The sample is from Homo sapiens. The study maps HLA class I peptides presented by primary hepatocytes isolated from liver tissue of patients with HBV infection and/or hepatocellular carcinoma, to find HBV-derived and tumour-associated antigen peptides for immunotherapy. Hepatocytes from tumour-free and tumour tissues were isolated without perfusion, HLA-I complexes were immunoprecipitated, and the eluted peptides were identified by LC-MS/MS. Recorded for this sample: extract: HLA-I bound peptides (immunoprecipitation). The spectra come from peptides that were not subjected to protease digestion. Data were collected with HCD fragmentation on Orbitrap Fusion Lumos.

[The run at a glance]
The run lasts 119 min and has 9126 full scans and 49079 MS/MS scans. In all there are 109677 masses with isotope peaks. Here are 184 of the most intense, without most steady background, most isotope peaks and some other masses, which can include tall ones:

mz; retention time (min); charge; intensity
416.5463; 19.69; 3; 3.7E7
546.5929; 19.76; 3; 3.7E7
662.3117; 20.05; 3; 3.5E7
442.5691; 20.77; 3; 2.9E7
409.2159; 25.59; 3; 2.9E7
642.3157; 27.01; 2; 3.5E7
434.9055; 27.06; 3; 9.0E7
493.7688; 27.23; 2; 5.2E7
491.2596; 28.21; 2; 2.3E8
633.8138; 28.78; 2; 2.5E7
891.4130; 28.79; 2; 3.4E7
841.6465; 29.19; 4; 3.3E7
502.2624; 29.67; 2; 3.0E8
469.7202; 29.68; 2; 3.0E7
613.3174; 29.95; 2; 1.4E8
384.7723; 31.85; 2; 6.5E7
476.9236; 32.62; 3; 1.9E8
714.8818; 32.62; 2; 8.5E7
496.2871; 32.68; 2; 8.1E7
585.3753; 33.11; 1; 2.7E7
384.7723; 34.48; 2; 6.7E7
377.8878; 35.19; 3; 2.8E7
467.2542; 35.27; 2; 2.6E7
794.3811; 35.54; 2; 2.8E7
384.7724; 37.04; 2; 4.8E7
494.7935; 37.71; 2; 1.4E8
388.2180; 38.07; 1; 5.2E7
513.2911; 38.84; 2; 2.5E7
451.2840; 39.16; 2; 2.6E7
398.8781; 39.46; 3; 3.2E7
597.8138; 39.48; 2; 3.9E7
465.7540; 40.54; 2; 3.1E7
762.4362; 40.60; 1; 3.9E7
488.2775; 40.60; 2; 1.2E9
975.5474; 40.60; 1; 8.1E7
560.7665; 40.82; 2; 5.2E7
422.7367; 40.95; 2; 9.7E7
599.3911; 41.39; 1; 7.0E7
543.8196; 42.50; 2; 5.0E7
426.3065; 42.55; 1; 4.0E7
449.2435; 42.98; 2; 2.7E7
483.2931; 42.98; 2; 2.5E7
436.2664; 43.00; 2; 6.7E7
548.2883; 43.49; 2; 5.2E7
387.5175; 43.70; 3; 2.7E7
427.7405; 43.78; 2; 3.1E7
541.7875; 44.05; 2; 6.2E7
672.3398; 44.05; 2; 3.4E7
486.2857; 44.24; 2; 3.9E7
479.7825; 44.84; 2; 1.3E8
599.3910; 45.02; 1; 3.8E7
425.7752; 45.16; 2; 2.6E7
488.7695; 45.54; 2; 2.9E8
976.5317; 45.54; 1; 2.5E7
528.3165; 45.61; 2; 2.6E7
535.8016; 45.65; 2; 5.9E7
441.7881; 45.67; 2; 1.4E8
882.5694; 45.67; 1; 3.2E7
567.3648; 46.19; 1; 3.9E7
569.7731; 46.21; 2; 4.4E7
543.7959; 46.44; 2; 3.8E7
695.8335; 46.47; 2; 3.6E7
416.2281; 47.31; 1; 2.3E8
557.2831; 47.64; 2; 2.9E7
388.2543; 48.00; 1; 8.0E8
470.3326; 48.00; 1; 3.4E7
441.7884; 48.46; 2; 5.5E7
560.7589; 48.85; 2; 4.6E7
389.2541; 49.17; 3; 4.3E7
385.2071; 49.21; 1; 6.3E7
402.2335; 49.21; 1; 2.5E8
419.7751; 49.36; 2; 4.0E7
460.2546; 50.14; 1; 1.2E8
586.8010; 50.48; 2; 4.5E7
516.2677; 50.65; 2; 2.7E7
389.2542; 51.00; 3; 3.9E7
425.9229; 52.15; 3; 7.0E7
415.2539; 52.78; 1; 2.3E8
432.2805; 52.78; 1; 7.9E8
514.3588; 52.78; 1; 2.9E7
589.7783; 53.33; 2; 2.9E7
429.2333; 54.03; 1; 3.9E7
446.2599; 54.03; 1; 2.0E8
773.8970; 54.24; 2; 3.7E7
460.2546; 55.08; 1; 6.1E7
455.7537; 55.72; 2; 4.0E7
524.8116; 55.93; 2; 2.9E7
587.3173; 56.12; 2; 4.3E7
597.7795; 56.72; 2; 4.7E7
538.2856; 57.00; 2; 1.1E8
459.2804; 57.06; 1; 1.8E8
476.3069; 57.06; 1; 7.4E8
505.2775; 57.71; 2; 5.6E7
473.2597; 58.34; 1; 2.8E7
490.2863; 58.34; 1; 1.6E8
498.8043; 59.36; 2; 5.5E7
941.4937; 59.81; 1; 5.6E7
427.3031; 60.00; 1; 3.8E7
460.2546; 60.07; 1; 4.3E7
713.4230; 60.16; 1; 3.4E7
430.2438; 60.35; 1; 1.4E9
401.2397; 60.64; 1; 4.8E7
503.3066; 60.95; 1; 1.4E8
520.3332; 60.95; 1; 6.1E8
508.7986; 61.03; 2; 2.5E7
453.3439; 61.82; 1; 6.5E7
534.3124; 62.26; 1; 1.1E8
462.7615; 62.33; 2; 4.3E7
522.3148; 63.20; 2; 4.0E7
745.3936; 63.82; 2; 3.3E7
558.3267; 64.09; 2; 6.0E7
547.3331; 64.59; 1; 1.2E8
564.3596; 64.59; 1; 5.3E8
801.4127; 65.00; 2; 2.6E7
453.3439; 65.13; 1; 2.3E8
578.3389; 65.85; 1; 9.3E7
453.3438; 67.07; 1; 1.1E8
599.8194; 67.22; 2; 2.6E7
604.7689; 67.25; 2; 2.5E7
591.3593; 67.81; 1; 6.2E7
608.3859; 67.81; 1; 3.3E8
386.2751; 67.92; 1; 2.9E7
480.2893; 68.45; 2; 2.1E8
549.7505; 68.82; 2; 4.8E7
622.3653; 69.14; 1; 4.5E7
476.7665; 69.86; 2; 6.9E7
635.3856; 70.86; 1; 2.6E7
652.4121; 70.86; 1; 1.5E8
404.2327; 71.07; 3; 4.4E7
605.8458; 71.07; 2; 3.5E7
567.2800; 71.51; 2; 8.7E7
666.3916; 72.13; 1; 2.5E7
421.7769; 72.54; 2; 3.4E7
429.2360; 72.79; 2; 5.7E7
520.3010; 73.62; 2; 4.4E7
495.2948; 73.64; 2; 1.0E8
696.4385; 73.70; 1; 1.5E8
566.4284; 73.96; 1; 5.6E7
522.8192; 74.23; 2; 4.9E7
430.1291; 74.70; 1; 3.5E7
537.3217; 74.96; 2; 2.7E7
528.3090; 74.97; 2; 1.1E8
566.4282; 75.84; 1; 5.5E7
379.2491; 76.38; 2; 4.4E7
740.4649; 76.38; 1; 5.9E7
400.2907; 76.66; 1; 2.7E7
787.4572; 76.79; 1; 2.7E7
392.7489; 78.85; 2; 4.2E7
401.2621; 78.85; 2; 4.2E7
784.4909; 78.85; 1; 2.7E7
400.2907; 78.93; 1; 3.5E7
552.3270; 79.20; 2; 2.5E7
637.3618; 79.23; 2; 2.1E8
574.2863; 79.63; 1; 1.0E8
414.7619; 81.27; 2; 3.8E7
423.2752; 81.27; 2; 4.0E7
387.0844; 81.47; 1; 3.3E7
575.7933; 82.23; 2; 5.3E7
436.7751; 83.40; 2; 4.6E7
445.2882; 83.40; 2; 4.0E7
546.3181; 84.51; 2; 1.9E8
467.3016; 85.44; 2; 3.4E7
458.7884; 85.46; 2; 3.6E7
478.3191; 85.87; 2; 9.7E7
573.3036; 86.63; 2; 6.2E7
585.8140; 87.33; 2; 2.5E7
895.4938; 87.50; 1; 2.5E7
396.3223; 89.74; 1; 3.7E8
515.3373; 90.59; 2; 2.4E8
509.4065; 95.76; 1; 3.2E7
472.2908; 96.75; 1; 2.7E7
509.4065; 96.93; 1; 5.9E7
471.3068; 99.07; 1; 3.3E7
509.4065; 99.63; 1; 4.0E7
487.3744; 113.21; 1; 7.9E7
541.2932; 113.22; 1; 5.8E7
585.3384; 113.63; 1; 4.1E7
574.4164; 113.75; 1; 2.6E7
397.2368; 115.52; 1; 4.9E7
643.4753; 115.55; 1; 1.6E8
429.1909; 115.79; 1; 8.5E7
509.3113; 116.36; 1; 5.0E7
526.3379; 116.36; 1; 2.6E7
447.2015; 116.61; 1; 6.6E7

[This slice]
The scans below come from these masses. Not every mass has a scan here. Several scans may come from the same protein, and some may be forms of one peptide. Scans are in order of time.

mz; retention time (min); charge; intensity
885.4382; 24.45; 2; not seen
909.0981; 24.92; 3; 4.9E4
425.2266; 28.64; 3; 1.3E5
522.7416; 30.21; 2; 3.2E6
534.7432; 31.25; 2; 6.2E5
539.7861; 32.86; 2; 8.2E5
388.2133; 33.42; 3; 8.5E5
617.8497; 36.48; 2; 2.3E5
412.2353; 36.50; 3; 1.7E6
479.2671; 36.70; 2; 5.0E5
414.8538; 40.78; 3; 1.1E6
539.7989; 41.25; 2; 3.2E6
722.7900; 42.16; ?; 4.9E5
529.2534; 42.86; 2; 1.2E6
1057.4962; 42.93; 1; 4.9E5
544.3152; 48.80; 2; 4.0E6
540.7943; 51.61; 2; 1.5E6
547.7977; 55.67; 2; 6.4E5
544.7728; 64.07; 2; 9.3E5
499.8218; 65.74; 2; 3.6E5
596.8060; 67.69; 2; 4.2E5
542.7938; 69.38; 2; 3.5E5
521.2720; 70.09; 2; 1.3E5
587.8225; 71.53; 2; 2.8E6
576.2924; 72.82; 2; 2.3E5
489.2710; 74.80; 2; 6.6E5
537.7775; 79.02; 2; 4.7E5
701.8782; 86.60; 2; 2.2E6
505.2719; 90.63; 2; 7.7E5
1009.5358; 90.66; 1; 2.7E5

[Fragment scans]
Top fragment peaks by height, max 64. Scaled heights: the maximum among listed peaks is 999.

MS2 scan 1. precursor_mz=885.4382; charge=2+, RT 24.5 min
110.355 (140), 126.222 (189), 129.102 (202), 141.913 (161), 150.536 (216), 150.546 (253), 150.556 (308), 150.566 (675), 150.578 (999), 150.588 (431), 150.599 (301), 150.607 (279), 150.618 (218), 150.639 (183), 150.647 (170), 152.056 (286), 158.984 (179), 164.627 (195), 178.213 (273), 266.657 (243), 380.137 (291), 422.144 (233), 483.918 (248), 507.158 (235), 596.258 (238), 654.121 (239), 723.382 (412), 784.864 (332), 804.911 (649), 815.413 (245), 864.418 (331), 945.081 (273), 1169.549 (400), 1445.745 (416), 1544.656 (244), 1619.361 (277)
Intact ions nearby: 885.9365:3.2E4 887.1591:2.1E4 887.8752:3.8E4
Call: no reliable match

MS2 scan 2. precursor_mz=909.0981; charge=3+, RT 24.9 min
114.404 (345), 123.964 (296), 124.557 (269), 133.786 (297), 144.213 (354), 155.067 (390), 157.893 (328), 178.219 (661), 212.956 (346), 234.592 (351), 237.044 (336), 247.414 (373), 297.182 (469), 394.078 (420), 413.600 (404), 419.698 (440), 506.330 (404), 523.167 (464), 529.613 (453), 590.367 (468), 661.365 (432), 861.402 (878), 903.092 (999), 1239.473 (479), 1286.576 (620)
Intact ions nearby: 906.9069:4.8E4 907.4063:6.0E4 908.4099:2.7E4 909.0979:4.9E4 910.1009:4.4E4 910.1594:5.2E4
Call: unknown

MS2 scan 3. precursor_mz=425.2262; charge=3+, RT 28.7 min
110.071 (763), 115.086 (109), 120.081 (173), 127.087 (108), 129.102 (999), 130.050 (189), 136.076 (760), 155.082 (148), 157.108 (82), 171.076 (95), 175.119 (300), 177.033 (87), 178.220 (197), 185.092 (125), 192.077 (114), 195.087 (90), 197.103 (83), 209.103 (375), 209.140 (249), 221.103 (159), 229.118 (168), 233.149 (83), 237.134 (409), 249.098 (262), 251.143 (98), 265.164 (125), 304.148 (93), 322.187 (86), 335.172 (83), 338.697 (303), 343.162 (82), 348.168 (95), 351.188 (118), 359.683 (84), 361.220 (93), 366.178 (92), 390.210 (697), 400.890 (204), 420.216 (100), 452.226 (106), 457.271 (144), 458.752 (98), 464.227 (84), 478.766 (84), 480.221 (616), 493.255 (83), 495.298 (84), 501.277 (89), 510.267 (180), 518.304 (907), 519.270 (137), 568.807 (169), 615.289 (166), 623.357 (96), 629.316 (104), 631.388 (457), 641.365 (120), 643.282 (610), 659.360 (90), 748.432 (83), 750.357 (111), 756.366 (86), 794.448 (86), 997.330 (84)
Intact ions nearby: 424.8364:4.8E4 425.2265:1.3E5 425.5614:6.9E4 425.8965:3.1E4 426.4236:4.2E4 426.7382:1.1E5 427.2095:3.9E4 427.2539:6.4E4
Call: HVENYLKTNR [near certain, 99%]
Source protein: Delta(24)-sterol reductase (DHCR24, Q15392)
Labelled peaks: 110.071: imm. H, 136.076: imm. Y, 157.108: y1-H2O, 175.119: y1, 209.140: a2, 229.118: internal VE, 237.134: b2, 251.143: y4-NH3^2+, 343.162: internal VEN, 348.168: b3-H2O, 366.178: b3, 390.210: y3, 452.226: a4, 480.221: b4, 493.255: b8^2+, 501.277: y4-NH3, 510.267: y8-H2O^2+, 518.304: y4, 519.270: y8^2+, 568.807: y9^2+, 615.289: a5, 631.388: y5, 643.282: b5, 756.366: b6, 794.448: y6

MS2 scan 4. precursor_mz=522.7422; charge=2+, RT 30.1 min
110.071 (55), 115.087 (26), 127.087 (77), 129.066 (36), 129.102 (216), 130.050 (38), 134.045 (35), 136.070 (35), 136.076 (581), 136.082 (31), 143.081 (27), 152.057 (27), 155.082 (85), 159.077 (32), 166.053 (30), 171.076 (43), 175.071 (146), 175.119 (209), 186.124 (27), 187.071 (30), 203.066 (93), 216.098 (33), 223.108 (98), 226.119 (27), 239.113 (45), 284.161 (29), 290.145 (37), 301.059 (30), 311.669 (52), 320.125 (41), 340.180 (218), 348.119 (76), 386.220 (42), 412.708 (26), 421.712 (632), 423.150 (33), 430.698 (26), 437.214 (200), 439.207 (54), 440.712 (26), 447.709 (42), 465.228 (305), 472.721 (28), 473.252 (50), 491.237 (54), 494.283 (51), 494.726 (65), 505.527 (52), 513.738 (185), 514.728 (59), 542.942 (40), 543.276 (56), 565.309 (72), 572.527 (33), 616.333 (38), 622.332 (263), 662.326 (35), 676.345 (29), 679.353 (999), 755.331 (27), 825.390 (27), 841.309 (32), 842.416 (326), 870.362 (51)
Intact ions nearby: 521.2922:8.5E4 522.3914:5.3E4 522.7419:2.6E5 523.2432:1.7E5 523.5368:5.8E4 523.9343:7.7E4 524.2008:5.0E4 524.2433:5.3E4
Call: DSYGGKFDR [near certain, 99%]
Source protein: Serum amyloid P-component (APCS, P02743)
Labelled peaks: 136.076: imm. Y, 175.071: a2, 175.119: y1, 186.124: internal GK, 203.066: b2, 290.145: y2, 311.669: y5^2+, 340.180: y6^2+, 348.119: b3-H2O, 412.708: y7-H2O^2+, 421.712: y7^2+, 423.150: b4, 437.214: y3, 465.228: y8^2+, 513.738: prec-H2O^2+, 565.309: y4, 622.332: y5, 662.326: y6-NH3, 679.353: y6, 755.331: b7, 825.390: y7-NH3, 842.416: y7, 870.362: b8

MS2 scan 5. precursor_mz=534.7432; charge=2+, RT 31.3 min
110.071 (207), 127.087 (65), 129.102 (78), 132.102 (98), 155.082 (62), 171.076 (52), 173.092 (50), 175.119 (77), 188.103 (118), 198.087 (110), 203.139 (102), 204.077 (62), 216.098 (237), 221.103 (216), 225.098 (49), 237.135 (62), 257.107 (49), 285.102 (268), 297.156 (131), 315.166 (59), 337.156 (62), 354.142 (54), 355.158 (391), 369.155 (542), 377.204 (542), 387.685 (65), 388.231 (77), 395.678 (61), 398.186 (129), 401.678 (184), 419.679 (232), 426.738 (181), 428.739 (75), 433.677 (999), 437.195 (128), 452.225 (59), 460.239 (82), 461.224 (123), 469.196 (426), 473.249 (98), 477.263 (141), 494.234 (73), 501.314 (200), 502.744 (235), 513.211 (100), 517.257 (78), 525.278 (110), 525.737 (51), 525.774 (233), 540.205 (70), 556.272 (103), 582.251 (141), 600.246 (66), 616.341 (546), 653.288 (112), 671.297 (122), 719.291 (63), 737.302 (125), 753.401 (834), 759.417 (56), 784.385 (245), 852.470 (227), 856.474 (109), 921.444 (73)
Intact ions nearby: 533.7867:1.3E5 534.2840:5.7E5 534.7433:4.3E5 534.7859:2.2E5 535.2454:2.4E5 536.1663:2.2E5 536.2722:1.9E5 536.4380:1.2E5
Call: M[+15.9949]HIDSHEAL [near certain, 99%]
Source protein: Huntingtin (HTT, P42858)
Labelled peaks: 110.071: imm. H, 132.102: y1, 203.139: y2, 221.103: b2-CH4SO, 257.107: b4^2+, 285.102: b2, 354.142: internal SHE, 369.155: b6^2+, 398.186: b3, 433.677: b7^2+, 452.225: y8-H2O^2+, 461.224: y8^2+, 469.196: b8^2+, 502.744: prec-CH4SO^2+, 513.211: b4, 525.737: prec-H2O^2+, 556.272: y5, 600.246: b5, 653.288: y6-H2O, 671.297: y6, 719.291: b6-H2O, 737.302: b6, 784.385: y7, 921.444: y8
Probably co-isolated: NTVHDIVNR, charge 2, m/z 534.28; its peaks: 175.119: y1, 216.098: b2, 315.166: b3, 388.231: y3, 501.314: y4, 616.341: y5, 753.401: y6, 852.470: y7

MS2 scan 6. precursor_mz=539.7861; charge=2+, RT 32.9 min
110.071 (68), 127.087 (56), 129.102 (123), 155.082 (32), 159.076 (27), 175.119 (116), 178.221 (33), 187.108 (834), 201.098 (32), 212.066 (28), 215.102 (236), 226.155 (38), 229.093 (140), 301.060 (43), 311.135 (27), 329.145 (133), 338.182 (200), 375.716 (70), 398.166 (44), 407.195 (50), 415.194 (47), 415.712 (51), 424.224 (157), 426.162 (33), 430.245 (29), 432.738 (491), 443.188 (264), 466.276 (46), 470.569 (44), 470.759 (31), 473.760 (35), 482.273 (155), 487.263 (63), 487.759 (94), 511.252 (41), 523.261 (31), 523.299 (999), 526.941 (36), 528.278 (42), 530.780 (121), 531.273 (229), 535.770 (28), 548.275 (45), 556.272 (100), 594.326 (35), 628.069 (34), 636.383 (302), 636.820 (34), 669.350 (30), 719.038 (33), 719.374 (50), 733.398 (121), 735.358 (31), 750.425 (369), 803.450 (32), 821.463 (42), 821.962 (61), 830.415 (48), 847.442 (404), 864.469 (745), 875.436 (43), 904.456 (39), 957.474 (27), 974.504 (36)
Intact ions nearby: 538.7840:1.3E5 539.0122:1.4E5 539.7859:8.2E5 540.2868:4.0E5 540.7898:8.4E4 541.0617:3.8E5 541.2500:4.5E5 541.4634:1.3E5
Call: DVNNIGKYR [near certain, 99%]
Source protein: Cytosol aminopeptidase (LAP3, P28838)
Labelled peaks: 175.119: y1, 187.108: a2, 201.098: internal NN-CO, 215.102: b2, 229.093: internal NN, 311.135: b3-H2O, 329.145: b3, 338.182: y2, 375.716: y6^2+, 415.194: a4, 424.224: y7-NH3^2+, 426.162: b4-NH3, 432.738: y7^2+, 443.188: b4, 466.276: y3, 473.760: y8-NH3^2+, 482.273: y8^2+, 523.299: y4, 528.278: a5, 530.780: prec-H2O^2+, 531.273: prec-NH3^2+, 556.272: b5, 636.383: y5, 733.398: y6-NH3, 750.425: y6, 847.442: y7-NH3, 864.469: y7, 904.456: b8

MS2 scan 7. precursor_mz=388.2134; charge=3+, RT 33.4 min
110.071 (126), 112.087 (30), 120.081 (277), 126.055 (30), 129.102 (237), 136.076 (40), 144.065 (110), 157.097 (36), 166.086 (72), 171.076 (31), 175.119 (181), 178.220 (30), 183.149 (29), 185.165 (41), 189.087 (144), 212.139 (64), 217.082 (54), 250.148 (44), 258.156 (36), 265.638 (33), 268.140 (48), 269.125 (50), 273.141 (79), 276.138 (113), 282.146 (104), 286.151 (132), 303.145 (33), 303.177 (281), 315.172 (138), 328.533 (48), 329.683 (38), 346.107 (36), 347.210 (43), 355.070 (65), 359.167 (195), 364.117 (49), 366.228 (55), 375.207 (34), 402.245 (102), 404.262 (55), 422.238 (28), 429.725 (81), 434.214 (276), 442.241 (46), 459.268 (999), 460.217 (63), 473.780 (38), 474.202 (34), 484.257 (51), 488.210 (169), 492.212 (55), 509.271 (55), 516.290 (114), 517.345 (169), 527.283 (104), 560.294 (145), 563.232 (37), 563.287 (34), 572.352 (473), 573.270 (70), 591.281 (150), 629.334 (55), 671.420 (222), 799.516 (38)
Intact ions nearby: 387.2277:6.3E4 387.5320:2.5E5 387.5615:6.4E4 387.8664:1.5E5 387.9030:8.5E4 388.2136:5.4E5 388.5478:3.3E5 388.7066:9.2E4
Call: DTM[+15.9949]KVLGVQR [near certain, 99%]
Source protein: Exocyst complex component 4 (EXOC4, Q96A65)
Labelled peaks: 112.087: imm. R-NH3, 129.102: internal GV-CO, 157.097: internal GV, 175.119: y1, 189.087: a2, 217.082: b2, 276.138: internal M[+15.9949]K, 286.151: y2-NH3, 303.177: y2, 346.107: b3-H2O, 364.117: b3, 375.207: internal M[+15.9949]KV, 402.245: y3, 442.241: y4-NH3, 459.268: y4, 473.780: y8^2+, 474.202: b4-H2O, 492.212: b4, 527.283: b5-CH4SO, 563.287: a5, 572.352: y5, 573.270: b5-H2O, 591.281: b5, 671.420: y6, 799.516: y7

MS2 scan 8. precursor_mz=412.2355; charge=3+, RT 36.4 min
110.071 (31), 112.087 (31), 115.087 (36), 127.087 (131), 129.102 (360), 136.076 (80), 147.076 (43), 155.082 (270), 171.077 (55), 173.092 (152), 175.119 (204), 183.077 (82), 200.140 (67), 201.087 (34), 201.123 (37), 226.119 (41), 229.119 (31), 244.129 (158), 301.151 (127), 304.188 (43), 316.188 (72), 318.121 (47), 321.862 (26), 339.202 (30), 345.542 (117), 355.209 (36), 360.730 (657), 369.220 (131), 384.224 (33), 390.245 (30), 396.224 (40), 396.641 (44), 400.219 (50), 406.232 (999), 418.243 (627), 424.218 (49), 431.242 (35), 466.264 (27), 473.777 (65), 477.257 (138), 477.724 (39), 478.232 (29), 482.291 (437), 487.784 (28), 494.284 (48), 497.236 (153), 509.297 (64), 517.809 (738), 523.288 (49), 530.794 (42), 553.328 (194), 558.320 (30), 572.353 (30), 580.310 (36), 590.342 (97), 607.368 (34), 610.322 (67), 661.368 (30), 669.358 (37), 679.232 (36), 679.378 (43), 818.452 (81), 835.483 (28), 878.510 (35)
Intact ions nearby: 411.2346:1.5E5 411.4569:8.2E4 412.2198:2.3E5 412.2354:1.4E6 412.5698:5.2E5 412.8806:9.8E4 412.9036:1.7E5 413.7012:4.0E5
Call: EAAKDLLYRR [near certain, 99%]
Source protein: Sorting nexin-5 (SNX5, Q9Y5X3)
Labelled peaks: 112.087: imm. R-NH3, 136.076: imm. Y, 173.092: a2, 175.119: y1, 183.077: b2-H2O, 200.140: internal AK, 201.087: b2, 201.123: internal DL-CO, 229.119: internal DL, 244.129: a3, 304.188: y4^2+, 321.862: y7^3+, 345.542: y8^3+, 360.730: y5^2+, 369.220: y9^3+, 400.219: b4, 406.232: prec-H2O^3+, 418.243: y6^2+, 473.777: y7-NH3^2+, 477.257: y3-NH3, 482.291: y7^2+, 494.284: y3, 497.236: b5-H2O, 509.297: y8-NH3^2+, 517.809: y8^2+, 530.794: b9^2+, 553.328: y9^2+, 590.342: y4-NH3, 607.368: y4, 610.322: b6-H2O, 818.452: y6-NH3, 835.483: y6

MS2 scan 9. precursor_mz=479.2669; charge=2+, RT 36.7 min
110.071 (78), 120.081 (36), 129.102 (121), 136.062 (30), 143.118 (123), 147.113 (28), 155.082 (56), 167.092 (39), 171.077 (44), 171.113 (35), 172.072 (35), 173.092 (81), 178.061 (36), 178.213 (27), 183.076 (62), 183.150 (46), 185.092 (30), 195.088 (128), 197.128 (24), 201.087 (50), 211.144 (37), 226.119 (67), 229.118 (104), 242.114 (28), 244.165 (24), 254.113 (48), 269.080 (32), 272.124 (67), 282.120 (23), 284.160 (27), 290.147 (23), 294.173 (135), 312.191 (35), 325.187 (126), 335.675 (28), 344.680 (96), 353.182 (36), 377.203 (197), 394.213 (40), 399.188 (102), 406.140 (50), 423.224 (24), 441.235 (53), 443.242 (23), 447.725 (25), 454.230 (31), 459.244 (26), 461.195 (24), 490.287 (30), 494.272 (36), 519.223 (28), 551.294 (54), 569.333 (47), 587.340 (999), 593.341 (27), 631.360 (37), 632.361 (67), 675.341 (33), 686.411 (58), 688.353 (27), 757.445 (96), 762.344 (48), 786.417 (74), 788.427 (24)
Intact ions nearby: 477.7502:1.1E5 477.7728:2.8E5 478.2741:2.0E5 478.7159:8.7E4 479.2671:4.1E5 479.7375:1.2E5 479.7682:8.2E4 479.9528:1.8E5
Call: EAAVPITEK [near certain, 99%]
Source protein: Glucokinase regulatory protein (GCKR, Q14397)
Labelled peaks: 129.102: y1-H2O, 143.118: internal AV-CO, 147.113: y1, 171.113: internal AV, 173.092: a2, 183.076: b2-H2O, 183.150: internal PI-CO, 197.128: internal VP, 201.087: b2, 211.144: internal PI, 254.113: b3-H2O, 272.124: b3, 294.173: y5^2+, 312.191: internal PIT, 353.182: b4-H2O, 377.203: y3, 441.235: internal PITE, 490.287: y4, 569.333: y5-H2O, 587.340: y5, 686.411: y6, 757.445: y7

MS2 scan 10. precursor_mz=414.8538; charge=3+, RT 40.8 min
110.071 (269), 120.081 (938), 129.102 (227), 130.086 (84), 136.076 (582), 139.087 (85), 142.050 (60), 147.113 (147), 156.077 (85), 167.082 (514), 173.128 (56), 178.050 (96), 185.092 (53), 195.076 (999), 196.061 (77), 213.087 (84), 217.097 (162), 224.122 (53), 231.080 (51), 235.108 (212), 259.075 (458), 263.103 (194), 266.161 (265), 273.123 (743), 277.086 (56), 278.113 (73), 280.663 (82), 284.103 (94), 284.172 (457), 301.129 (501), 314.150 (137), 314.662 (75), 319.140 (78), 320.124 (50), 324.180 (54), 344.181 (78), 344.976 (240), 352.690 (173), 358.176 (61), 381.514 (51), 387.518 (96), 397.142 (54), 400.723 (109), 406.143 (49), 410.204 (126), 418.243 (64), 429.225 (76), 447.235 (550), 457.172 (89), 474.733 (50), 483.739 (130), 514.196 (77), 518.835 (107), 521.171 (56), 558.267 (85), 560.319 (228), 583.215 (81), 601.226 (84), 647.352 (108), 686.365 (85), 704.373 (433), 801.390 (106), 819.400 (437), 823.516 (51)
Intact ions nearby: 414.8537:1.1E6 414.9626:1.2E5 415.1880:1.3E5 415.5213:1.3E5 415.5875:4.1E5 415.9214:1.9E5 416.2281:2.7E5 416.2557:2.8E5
Call: EM[+15.9949]FDGSLYHK [near certain, 99%]
Source protein: Delta(24)-sterol reductase (DHCR24, Q15392)
Labelled peaks: 110.071: imm. H, 120.081: imm. F, 129.102: y1-H2O, 130.086: y1-NH3, 136.076: imm. Y, 147.113: y1, 213.087: b2-CH4SO, 224.122: y3^2+, 235.108: internal FD-CO, 259.075: b2-H2O, 263.103: internal FD, 266.161: y2-H2O, 277.086: b2, 280.663: y4^2+, 284.172: y2, 301.129: internal YH, 320.124: internal FDG, 324.180: y5^2+, 344.181: y6-NH3^2+, 352.690: y6^2+, 406.143: b3-H2O, 410.204: y7^2+, 429.225: y3-H2O, 447.235: y3, 474.733: y8-H2O^2+, 483.739: y8^2+, 521.171: b4-H2O, 560.319: y4, 647.352: y5, 686.365: y6-H2O, 704.373: y6, 801.390: y7-H2O, 819.400: y7

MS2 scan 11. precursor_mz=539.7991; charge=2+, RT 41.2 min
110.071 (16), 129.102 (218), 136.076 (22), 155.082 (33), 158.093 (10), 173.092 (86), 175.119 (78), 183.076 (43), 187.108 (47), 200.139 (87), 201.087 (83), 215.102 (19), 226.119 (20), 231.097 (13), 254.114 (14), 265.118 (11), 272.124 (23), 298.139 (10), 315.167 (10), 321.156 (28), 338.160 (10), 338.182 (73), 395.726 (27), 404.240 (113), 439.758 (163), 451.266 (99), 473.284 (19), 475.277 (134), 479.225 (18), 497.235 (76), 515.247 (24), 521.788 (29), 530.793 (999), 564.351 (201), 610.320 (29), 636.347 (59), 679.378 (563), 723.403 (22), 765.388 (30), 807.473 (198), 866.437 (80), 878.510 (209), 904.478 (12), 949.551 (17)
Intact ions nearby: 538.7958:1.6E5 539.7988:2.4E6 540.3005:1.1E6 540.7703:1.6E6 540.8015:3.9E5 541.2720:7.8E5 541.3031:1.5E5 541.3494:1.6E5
Relative to scan 8, this peptide measures about 156.10 Da lighter. Recurring here: scan 8's b2 and y1. Shifted by that mass, divided by the ion's charge: that scan's y3 to 338.182 (y2 here), y4 to 451.266 (y3 here), y6 to 679.378 (y5 here), y7^2+ to 404.240 (y6^2+ here), y8^2+ to 439.758 (y7^2+ here).
Call: EAAKDLLYR [near certain, 99%]
Source protein: Sorting nexin-5 (SNX5, Q9Y5X3)
Labelled peaks: 136.076: imm. Y, 158.093: y1-NH3, 173.092: a2, 175.119: y1, 183.076: b2-H2O, 200.139: internal AK, 201.087: b2, 254.114: b3-H2O, 272.124: b3, 315.167: internal AKD, 321.156: y2-NH3, 338.182: y2, 395.726: y6-NH3^2+, 404.240: y6^2+, 439.758: y7^2+, 451.266: y3, 475.277: y8^2+, 497.235: b5-H2O, 515.247: b5, 530.793: prec-H2O^2+, 564.351: y4, 610.320: b6-H2O, 679.378: y5, 723.403: b7-H2O, 807.473: y6, 878.510: y7, 904.478: b8, 949.551: y8
Probably co-isolated: DVTEYAVQR, charge 2, m/z 540.77; its peaks: 215.102: b2, 473.284: y4, 636.347: y5, 765.388: y6, 866.437: y7

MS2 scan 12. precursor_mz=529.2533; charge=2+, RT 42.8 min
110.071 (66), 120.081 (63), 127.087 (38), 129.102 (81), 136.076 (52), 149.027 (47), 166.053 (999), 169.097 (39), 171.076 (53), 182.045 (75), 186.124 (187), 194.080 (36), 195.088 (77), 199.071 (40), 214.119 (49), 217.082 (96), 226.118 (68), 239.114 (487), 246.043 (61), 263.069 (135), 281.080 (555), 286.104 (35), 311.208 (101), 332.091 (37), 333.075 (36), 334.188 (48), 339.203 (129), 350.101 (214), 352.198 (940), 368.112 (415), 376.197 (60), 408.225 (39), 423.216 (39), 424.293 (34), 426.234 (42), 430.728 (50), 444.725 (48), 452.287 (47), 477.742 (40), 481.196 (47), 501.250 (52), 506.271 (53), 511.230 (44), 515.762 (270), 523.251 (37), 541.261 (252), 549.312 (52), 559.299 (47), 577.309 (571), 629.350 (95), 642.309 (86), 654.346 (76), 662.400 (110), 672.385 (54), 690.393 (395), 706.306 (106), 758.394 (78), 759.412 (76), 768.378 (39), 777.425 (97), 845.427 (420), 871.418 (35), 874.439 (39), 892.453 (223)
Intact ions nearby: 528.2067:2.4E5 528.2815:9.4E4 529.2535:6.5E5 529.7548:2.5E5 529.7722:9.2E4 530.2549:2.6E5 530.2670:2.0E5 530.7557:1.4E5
Call: THLPGAISDM[+15.9949] [near certain, 99%]
Source protein: D-beta-hydroxybutyrate dehydrogenase, mitochondrial (BDH1, Q02338)
Labelled peaks: 110.071: imm. H, 166.053: y1, 217.082: y2-CH4SO, 226.118: internal PGA, 239.114: b2, 263.069: y2-H2O, 281.080: y2, 334.188: b3-H2O, 339.203: internal LPGA, 350.101: y3-H2O, 352.198: b3, 368.112: y3, 426.234: internal PGAIS, 481.196: y4, 506.271: b5, 541.261: internal PGAISD, 549.312: a6, 559.299: b6-H2O, 577.309: b6, 642.309: y7-CH4SO, 662.400: a7, 672.385: b7-H2O, 690.393: b7, 706.306: y7, 759.412: b8-H2O, 777.425: b8, 874.439: b9-H2O, 892.453: b9

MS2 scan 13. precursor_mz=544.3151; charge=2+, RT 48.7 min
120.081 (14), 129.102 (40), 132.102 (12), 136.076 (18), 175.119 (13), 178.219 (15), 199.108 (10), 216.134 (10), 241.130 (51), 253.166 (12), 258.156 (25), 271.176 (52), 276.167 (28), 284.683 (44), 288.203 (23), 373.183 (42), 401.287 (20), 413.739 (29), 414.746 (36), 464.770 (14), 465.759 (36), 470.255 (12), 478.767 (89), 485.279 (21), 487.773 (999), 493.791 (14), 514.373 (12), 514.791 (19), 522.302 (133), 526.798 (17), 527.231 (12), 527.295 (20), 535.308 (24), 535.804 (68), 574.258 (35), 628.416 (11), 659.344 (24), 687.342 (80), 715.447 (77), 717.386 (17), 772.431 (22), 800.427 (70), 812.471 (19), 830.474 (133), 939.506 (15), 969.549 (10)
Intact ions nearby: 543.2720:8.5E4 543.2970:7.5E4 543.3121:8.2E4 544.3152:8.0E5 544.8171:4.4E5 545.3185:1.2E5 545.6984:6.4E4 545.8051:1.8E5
Call: TRDSNIIRL [near certain, 99%]
Source protein: GATOR2 complex protein MIOS (MIOS, Q9NXC5)
Labelled peaks: 132.102: y1, 241.130: b2-NH3, 258.156: b2, 271.176: y2-NH3, 288.203: y2, 373.183: b3, 401.287: y3, 470.255: b8-NH3^2+, 478.767: b8^2+, 485.279: y8-NH3^2+, 493.791: y8^2+, 514.373: y4, 535.308: prec-H2O^2+, 535.804: prec-NH3^2+, 574.258: b5, 628.416: y5, 659.344: a6, 687.342: b6, 715.447: y6, 772.431: a7, 800.427: b7, 830.474: y7, 939.506: b8-NH3, 969.549: y8-NH3

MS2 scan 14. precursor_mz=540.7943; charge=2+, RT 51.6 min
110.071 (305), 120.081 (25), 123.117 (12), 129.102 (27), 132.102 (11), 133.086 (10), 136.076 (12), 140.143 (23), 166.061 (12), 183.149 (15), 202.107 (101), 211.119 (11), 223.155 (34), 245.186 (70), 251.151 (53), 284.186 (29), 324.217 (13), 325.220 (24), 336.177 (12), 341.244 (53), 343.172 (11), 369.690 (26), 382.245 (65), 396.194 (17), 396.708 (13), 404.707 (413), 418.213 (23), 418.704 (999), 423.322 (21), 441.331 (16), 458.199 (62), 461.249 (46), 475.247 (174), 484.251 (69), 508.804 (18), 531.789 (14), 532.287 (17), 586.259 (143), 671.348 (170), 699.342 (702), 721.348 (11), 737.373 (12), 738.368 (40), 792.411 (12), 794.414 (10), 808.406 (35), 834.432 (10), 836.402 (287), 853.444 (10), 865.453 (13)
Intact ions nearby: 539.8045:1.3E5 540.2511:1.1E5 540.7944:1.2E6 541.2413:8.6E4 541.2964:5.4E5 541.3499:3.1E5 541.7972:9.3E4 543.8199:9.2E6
Call: ARDDQIHIL [near certain, 99%]
Source protein: Polyunsaturated fatty acid 5-lipoxygenase (ALOX5, P09917)
Labelled peaks: 110.071: imm. H, 132.102: y1, 211.119: b2-NH3, 223.155: internal IH-CO, 245.186: y2, 251.151: internal IH, 343.172: b3, 382.245: y3, 418.704: b7^2+, 458.199: b4, 475.247: b8^2+, 531.789: prec-H2O^2+, 532.287: prec-H2O^2+ 13C, 586.259: b5, 671.348: a6, 699.342: b6, 808.406: a7, 836.402: b7, 853.444: y7

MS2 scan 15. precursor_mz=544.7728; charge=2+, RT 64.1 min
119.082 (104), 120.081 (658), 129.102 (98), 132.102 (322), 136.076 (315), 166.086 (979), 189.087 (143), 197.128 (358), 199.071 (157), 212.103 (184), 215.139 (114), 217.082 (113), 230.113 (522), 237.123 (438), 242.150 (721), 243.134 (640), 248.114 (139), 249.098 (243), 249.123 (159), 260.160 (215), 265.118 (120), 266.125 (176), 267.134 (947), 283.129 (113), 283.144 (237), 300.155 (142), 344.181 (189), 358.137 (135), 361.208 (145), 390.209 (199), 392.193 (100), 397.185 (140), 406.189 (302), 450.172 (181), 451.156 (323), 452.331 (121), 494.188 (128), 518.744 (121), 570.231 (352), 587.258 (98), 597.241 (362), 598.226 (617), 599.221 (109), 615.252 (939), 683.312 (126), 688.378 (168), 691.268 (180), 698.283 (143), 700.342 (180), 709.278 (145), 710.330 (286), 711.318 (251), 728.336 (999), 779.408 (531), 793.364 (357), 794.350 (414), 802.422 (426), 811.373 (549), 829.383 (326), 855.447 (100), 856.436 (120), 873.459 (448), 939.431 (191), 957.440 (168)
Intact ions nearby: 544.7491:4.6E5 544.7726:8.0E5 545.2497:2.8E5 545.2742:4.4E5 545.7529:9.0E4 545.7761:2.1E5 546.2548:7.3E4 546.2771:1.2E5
Call: QHSDFLTQI [near certain, 99%]
Source protein: Integrin alpha-D (ITGAD, Q13349)
Labelled peaks: 120.081: imm. F, 132.102: y1, 197.128: internal LT-H2O, 212.103: internal TQ-H2O, 215.139: internal LT, 230.113: internal TQ, 242.150: y2-H2O, 243.134: y2-NH3, 248.114: b2-H2O, 249.098: b2-NH3, 260.160: y2, 266.125: b2, 344.181: y3-NH3, 361.208: y3, 406.189: b7-H2O^2+, 450.172: b4-H2O, 451.156: b4-NH3, 587.258: a5, 597.241: b5-H2O, 598.226: b5-NH3, 615.252: b5, 700.342: a6, 710.330: b6-H2O, 728.336: b6, 811.373: b7-H2O, 829.383: b7, 939.431: b8-H2O, 957.440: b8

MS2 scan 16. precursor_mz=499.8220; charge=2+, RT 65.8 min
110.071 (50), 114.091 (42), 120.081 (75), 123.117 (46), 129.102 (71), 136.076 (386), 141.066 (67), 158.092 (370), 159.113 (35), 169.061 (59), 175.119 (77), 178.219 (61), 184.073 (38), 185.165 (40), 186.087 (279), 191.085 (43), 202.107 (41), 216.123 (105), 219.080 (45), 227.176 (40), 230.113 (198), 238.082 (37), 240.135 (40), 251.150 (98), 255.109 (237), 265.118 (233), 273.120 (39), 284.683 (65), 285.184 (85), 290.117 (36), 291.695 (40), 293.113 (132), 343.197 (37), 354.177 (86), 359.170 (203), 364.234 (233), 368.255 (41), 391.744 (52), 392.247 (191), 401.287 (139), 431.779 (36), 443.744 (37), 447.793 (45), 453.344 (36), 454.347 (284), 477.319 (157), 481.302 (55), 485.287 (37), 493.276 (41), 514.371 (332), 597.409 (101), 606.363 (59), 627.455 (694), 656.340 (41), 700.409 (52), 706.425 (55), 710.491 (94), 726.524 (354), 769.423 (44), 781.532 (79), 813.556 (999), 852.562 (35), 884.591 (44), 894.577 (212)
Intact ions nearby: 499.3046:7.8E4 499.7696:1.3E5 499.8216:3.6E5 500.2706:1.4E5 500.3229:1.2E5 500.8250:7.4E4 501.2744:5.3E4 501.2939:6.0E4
Call: NASVIIIIR [near certain, 99%]
Source protein: E3 ubiquitin-protein ligase UBR3 (UBR3, Q6ZT12)
Labelled peaks: 158.092: a2, 169.061: b2-NH3, 175.119: y1, 186.087: b2, 227.176: internal II, 255.109: b3-H2O, 273.120: b3, 354.177: b4-H2O, 401.287: y3, 453.344: internal IIII, 514.371: y4, 627.455: y5, 726.524: y6, 813.556: y7, 884.591: y8

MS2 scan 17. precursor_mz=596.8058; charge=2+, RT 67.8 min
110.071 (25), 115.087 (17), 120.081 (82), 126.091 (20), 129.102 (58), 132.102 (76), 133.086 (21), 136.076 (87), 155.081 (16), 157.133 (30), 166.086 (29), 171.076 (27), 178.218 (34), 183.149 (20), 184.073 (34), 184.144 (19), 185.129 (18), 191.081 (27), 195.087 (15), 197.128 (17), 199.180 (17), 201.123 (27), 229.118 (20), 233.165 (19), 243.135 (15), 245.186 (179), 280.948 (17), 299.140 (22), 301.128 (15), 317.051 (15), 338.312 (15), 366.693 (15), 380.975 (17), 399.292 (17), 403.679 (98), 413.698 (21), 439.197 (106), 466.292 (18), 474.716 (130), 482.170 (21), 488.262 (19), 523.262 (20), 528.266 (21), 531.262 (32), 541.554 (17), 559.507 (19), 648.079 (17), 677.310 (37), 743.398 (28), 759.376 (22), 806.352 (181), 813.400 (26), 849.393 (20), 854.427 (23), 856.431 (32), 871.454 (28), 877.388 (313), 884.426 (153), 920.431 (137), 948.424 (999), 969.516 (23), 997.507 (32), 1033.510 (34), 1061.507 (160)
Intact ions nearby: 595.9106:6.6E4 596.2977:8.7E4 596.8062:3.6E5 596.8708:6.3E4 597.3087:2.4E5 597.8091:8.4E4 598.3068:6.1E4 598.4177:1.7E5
Call: RPM[+15.9949]EFEAALL [near certain, 99%]
Source protein: Akirin-1 (AKIRIN1, Q9H9L7)
Labelled peaks: 120.081: imm. F, 132.102: y1, 157.133: internal AL-CO, 185.129: internal AL, 245.186: y2, 403.679: b6^2+, 439.197: b7^2+, 474.716: b8^2+, 531.262: b9^2+, 677.310: b5, 806.352: b6, 849.393: a7, 877.388: b7, 884.426: b8-CH4SO, 920.431: a8, 948.424: b8, 997.507: b9-CH4SO, 1033.510: a9, 1061.507: b9

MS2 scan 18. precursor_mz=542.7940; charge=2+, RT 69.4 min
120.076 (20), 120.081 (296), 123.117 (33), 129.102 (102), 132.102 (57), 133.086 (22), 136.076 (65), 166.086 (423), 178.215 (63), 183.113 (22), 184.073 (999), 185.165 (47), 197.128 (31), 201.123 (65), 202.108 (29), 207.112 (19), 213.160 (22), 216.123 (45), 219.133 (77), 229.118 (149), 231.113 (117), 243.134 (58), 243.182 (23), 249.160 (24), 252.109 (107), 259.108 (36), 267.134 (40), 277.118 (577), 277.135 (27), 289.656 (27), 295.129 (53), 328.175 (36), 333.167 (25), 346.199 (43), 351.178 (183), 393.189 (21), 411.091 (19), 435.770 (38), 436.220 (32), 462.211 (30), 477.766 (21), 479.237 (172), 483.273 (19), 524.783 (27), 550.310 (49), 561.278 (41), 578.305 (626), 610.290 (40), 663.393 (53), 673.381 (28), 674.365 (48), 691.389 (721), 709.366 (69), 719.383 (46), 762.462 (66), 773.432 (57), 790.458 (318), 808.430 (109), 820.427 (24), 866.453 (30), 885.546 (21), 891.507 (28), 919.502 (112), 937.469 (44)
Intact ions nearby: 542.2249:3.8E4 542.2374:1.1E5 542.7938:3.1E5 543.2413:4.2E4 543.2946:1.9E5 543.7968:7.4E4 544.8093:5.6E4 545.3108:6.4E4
Call: NHVQVLVEF [near certain, 99%]
Source protein: Bile acid receptor (NR1H4, Q96RI1)
Labelled peaks: 120.081: imm. F, 166.086: y1, 185.165: internal VL-CO, 201.123: internal VE-CO, 213.160: internal VL, 229.118: internal VE, 252.109: b2, 277.118: y2-H2O, 289.656: b5^2+, 295.129: y2, 333.167: b3-H2O, 346.199: b6^2+, 351.178: b3, 462.211: b4-NH3, 479.237: b4, 550.310: a5, 561.278: b5-NH3, 578.305: b5, 663.393: a6, 673.381: b6-H2O, 674.365: b6-NH3, 691.389: b6, 762.462: a7, 773.432: b7-NH3, 790.458: b7, 891.507: a8, 919.502: b8

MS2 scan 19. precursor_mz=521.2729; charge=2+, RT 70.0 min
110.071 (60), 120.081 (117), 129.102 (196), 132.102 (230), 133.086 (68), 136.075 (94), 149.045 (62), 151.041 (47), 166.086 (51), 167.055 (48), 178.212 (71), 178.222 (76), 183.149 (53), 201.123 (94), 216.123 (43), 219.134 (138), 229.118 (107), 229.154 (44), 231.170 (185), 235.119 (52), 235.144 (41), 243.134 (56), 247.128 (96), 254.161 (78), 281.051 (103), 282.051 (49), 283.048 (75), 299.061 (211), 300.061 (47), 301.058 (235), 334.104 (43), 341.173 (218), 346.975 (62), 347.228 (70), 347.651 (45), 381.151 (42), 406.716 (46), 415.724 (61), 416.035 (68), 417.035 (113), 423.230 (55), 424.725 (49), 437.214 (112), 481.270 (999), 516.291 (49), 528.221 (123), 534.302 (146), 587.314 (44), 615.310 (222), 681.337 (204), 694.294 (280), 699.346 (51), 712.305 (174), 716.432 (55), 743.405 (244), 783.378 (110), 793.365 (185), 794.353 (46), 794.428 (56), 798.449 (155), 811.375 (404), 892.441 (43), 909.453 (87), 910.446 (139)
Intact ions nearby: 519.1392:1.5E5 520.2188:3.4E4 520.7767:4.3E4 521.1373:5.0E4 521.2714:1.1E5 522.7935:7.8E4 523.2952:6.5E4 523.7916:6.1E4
Call: HQDFPSVVL [near certain, 99%]
Source protein: Cytosol aminopeptidase (LAP3, P28838)
Labelled peaks: 110.071: imm. H, 120.081: imm. F, 132.102: y1, 231.170: y2, 347.651: b6-H2O^2+, 381.151: b3, 528.221: b4, 694.294: b6-H2O, 712.305: b6, 783.378: a7, 793.365: b7-H2O, 794.353: b7-NH3, 811.375: b7, 910.446: b8

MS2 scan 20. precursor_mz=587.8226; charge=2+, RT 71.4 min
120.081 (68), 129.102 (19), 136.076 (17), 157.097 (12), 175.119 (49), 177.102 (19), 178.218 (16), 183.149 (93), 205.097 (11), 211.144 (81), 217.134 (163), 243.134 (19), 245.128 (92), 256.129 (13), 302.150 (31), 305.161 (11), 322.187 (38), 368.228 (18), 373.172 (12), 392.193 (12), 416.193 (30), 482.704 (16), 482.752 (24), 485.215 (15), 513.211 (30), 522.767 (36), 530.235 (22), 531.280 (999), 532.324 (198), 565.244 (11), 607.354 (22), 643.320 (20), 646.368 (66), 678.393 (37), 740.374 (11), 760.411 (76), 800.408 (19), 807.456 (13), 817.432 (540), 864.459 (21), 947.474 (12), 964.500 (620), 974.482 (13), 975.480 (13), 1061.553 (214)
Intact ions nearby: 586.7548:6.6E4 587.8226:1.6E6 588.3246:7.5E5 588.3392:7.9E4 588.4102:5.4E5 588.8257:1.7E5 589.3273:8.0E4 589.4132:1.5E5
Call: IPFGNNPIFR [near certain, 99%]
Source protein: Delta(24)-sterol reductase (DHCR24, Q15392)
Labelled peaks: 120.081: imm. F, 175.119: y1, 177.102: internal FG-CO, 183.149: a2, 205.097: internal FG, 211.144: b2, 217.134: internal PF-CO, 245.128: internal PF, 302.150: internal PFG, 305.161: y2-NH3, 322.187: y2, 416.193: internal PFGN, 482.752: y8^2+, 522.767: y9-NH3^2+, 530.235: internal PFGNN, 531.280: y9^2+, 532.324: y4, 643.320: b6, 646.368: y5, 740.374: b7, 760.411: y6, 800.408: y7-NH3, 817.432: y7, 947.474: y8-NH3, 964.500: y8, 1061.553: y9

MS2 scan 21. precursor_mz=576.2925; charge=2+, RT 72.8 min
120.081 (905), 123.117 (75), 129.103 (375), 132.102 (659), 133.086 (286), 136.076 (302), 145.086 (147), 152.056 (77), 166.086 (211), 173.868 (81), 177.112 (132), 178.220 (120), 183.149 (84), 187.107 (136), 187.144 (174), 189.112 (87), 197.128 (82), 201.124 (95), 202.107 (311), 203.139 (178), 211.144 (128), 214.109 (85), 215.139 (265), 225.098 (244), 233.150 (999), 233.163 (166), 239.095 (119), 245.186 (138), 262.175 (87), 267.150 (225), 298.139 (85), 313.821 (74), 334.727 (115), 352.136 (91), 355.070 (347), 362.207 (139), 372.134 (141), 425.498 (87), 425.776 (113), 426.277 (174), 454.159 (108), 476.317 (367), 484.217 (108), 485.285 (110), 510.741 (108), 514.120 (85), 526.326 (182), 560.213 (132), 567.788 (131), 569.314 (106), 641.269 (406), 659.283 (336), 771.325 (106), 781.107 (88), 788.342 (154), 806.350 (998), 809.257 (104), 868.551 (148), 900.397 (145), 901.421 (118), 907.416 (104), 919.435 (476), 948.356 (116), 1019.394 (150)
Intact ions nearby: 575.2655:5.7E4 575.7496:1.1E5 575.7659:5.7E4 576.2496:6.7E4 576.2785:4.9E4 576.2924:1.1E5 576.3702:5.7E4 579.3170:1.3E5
Call: SHM[+15.9949]STVFLTL [near certain, 99%]
Source protein: Transmembrane channel-like protein 6 (TMC6, Q7Z403)
Labelled peaks: 120.081: imm. F, 132.102: y1, 201.124: internal TV, 215.139: y2-H2O, 225.098: b2, 233.150: y2, 362.207: internal FLT, 372.134: b3, 510.741: b9^2+, 560.213: b5, 641.269: b6-H2O, 659.283: b6, 788.342: b7-H2O, 806.350: b7, 901.421: b8-H2O, 919.435: b8

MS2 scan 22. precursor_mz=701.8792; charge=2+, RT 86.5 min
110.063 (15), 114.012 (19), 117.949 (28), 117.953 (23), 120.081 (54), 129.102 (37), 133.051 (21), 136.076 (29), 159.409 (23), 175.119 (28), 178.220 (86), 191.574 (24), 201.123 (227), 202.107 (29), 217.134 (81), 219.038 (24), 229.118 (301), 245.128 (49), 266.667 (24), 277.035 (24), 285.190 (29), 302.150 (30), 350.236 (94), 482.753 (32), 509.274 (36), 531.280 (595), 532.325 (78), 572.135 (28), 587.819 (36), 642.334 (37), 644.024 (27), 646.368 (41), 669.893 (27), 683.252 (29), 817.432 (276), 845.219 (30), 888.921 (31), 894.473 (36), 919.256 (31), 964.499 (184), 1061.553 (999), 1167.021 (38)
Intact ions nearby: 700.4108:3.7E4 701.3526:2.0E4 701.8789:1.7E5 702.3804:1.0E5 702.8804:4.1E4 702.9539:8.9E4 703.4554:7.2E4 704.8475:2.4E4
Against scan 20, this peptide measures about 228.11 Da heavier. Shared peaks include scan 20's y1, y4, y5, y7, y8, y8^2+, y9 and y9^2+.
Call: DIIPFGNNPIFR [near certain, 99%]
Source protein: Delta(24)-sterol reductase (DHCR24, Q15392)
Labelled peaks: 120.081: imm. F, 175.119: y1, 201.123: a2, 217.134: internal PF-CO, 229.118: b2, 245.128: internal PF, 302.150: internal PFG, 482.753: y8^2+, 531.280: y9^2+, 532.325: y4, 587.819: y10^2+, 646.368: y5, 817.432: y7, 964.499: y8, 1061.553: y9

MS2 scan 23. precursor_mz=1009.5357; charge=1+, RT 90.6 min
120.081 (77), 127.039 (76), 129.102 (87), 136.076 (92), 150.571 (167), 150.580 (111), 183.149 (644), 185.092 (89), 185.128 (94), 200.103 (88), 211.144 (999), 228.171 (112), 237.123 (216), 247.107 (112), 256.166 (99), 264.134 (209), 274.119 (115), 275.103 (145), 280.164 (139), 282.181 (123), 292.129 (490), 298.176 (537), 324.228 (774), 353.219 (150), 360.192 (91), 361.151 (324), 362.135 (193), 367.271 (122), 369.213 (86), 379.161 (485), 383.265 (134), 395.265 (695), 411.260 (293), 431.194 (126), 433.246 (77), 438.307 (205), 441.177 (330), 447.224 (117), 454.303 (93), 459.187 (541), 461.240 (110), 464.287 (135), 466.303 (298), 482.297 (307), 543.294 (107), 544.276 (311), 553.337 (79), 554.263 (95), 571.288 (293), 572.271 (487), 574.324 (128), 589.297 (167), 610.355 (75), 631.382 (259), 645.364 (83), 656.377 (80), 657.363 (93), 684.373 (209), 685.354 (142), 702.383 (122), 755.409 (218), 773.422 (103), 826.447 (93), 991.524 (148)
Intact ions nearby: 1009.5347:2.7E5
Call: QYSPLLAAF [near certain, 99%]
Source protein: eIF5-mimic protein 2 (BZW1, Q7L1Q6)
Labelled peaks: 120.081: imm. F, 136.076: imm. Y, 237.123: y2, 256.166: internal LAA, 264.134: a2, 280.164: internal SPL-H2O, 292.129: b2, 298.176: internal SPL, 324.228: internal PLL, 379.161: b3, 395.265: internal PLLA, 411.260: internal SPLL, 459.187: b4-NH3, 461.240: internal YSPL, 466.303: internal PLLAA, 571.288: b5-H2O, 572.271: b5-NH3, 589.297: b5, 631.382: y6, 684.373: b6-H2O, 685.354: b6-NH3, 702.383: b6, 755.409: b7-H2O, 773.422: b7, 826.447: b8-H2O, 991.524: prec-H2O

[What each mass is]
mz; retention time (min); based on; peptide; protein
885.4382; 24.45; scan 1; unlabelled; -
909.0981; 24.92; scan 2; unlabelled; -
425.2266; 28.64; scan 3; HVENYLKTNR; DHCR24
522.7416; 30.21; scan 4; DSYGGKFDR; APCS
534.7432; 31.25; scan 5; M[+15.9949]HIDSHEAL; HTT
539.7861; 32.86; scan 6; DVNNIGKYR; LAP3
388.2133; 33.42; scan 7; DTM[+15.9949]KVLGVQR; EXOC4
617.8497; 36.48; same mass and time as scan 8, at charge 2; EAAKDLLYRR; SNX5
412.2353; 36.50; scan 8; EAAKDLLYRR; SNX5
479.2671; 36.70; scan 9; EAAVPITEK; GCKR
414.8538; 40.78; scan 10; EM[+15.9949]FDGSLYHK; DHCR24
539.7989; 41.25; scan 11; EAAKDLLYR; SNX5
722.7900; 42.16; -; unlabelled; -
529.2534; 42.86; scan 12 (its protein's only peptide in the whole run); THLPGAISDM[+15.9949]; BDH1 (rests on one peptide)
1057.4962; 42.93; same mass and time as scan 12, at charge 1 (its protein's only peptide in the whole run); THLPGAISDM[+15.9949]; BDH1 (rests on one peptide)
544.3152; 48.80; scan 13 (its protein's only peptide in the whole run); TRDSNIIRL; MIOS (rests on one peptide)
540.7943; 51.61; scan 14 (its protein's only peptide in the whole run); ARDDQIHIL; ALOX5 (rests on one peptide)
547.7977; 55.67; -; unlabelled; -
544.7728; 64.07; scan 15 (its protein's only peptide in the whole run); QHSDFLTQI; ITGAD (rests on one peptide)
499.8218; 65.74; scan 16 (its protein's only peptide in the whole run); NASVIIIIR; UBR3 (rests on one peptide)
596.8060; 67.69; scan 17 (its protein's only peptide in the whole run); RPM[+15.9949]EFEAALL; AKIRIN1 (rests on one peptide)
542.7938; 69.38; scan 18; NHVQVLVEF; NR1H4
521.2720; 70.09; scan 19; HQDFPSVVL; LAP3
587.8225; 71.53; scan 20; IPFGNNPIFR; DHCR24
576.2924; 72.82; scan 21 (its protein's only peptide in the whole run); SHM[+15.9949]STVFLTL; TMC6 (rests on one peptide)
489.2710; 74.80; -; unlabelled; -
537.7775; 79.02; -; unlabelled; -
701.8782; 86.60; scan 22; DIIPFGNNPIFR; DHCR24
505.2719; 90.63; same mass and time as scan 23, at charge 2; QYSPLLAAF; BZW1
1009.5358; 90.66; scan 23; QYSPLLAAF; BZW1

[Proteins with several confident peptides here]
- Scans 3, 10, 20 and 22: 4 peptides of Delta(24)-sterol reductase (DHCR24, Q15392). These scans cover residues 307-316, 341-352 and 483-492 of its 516 residues.
- Scans 6 and 19: 2 peptides of Cytosol aminopeptidase (LAP3, P28838). These scans cover residues 90-98 and 449-457 of its 519 residues.
- Scans 8 and 11: 2 peptides of Sorting nexin-5 (SNX5, Q9Y5X3). These scans cover residues 303-312 of its 404 residues.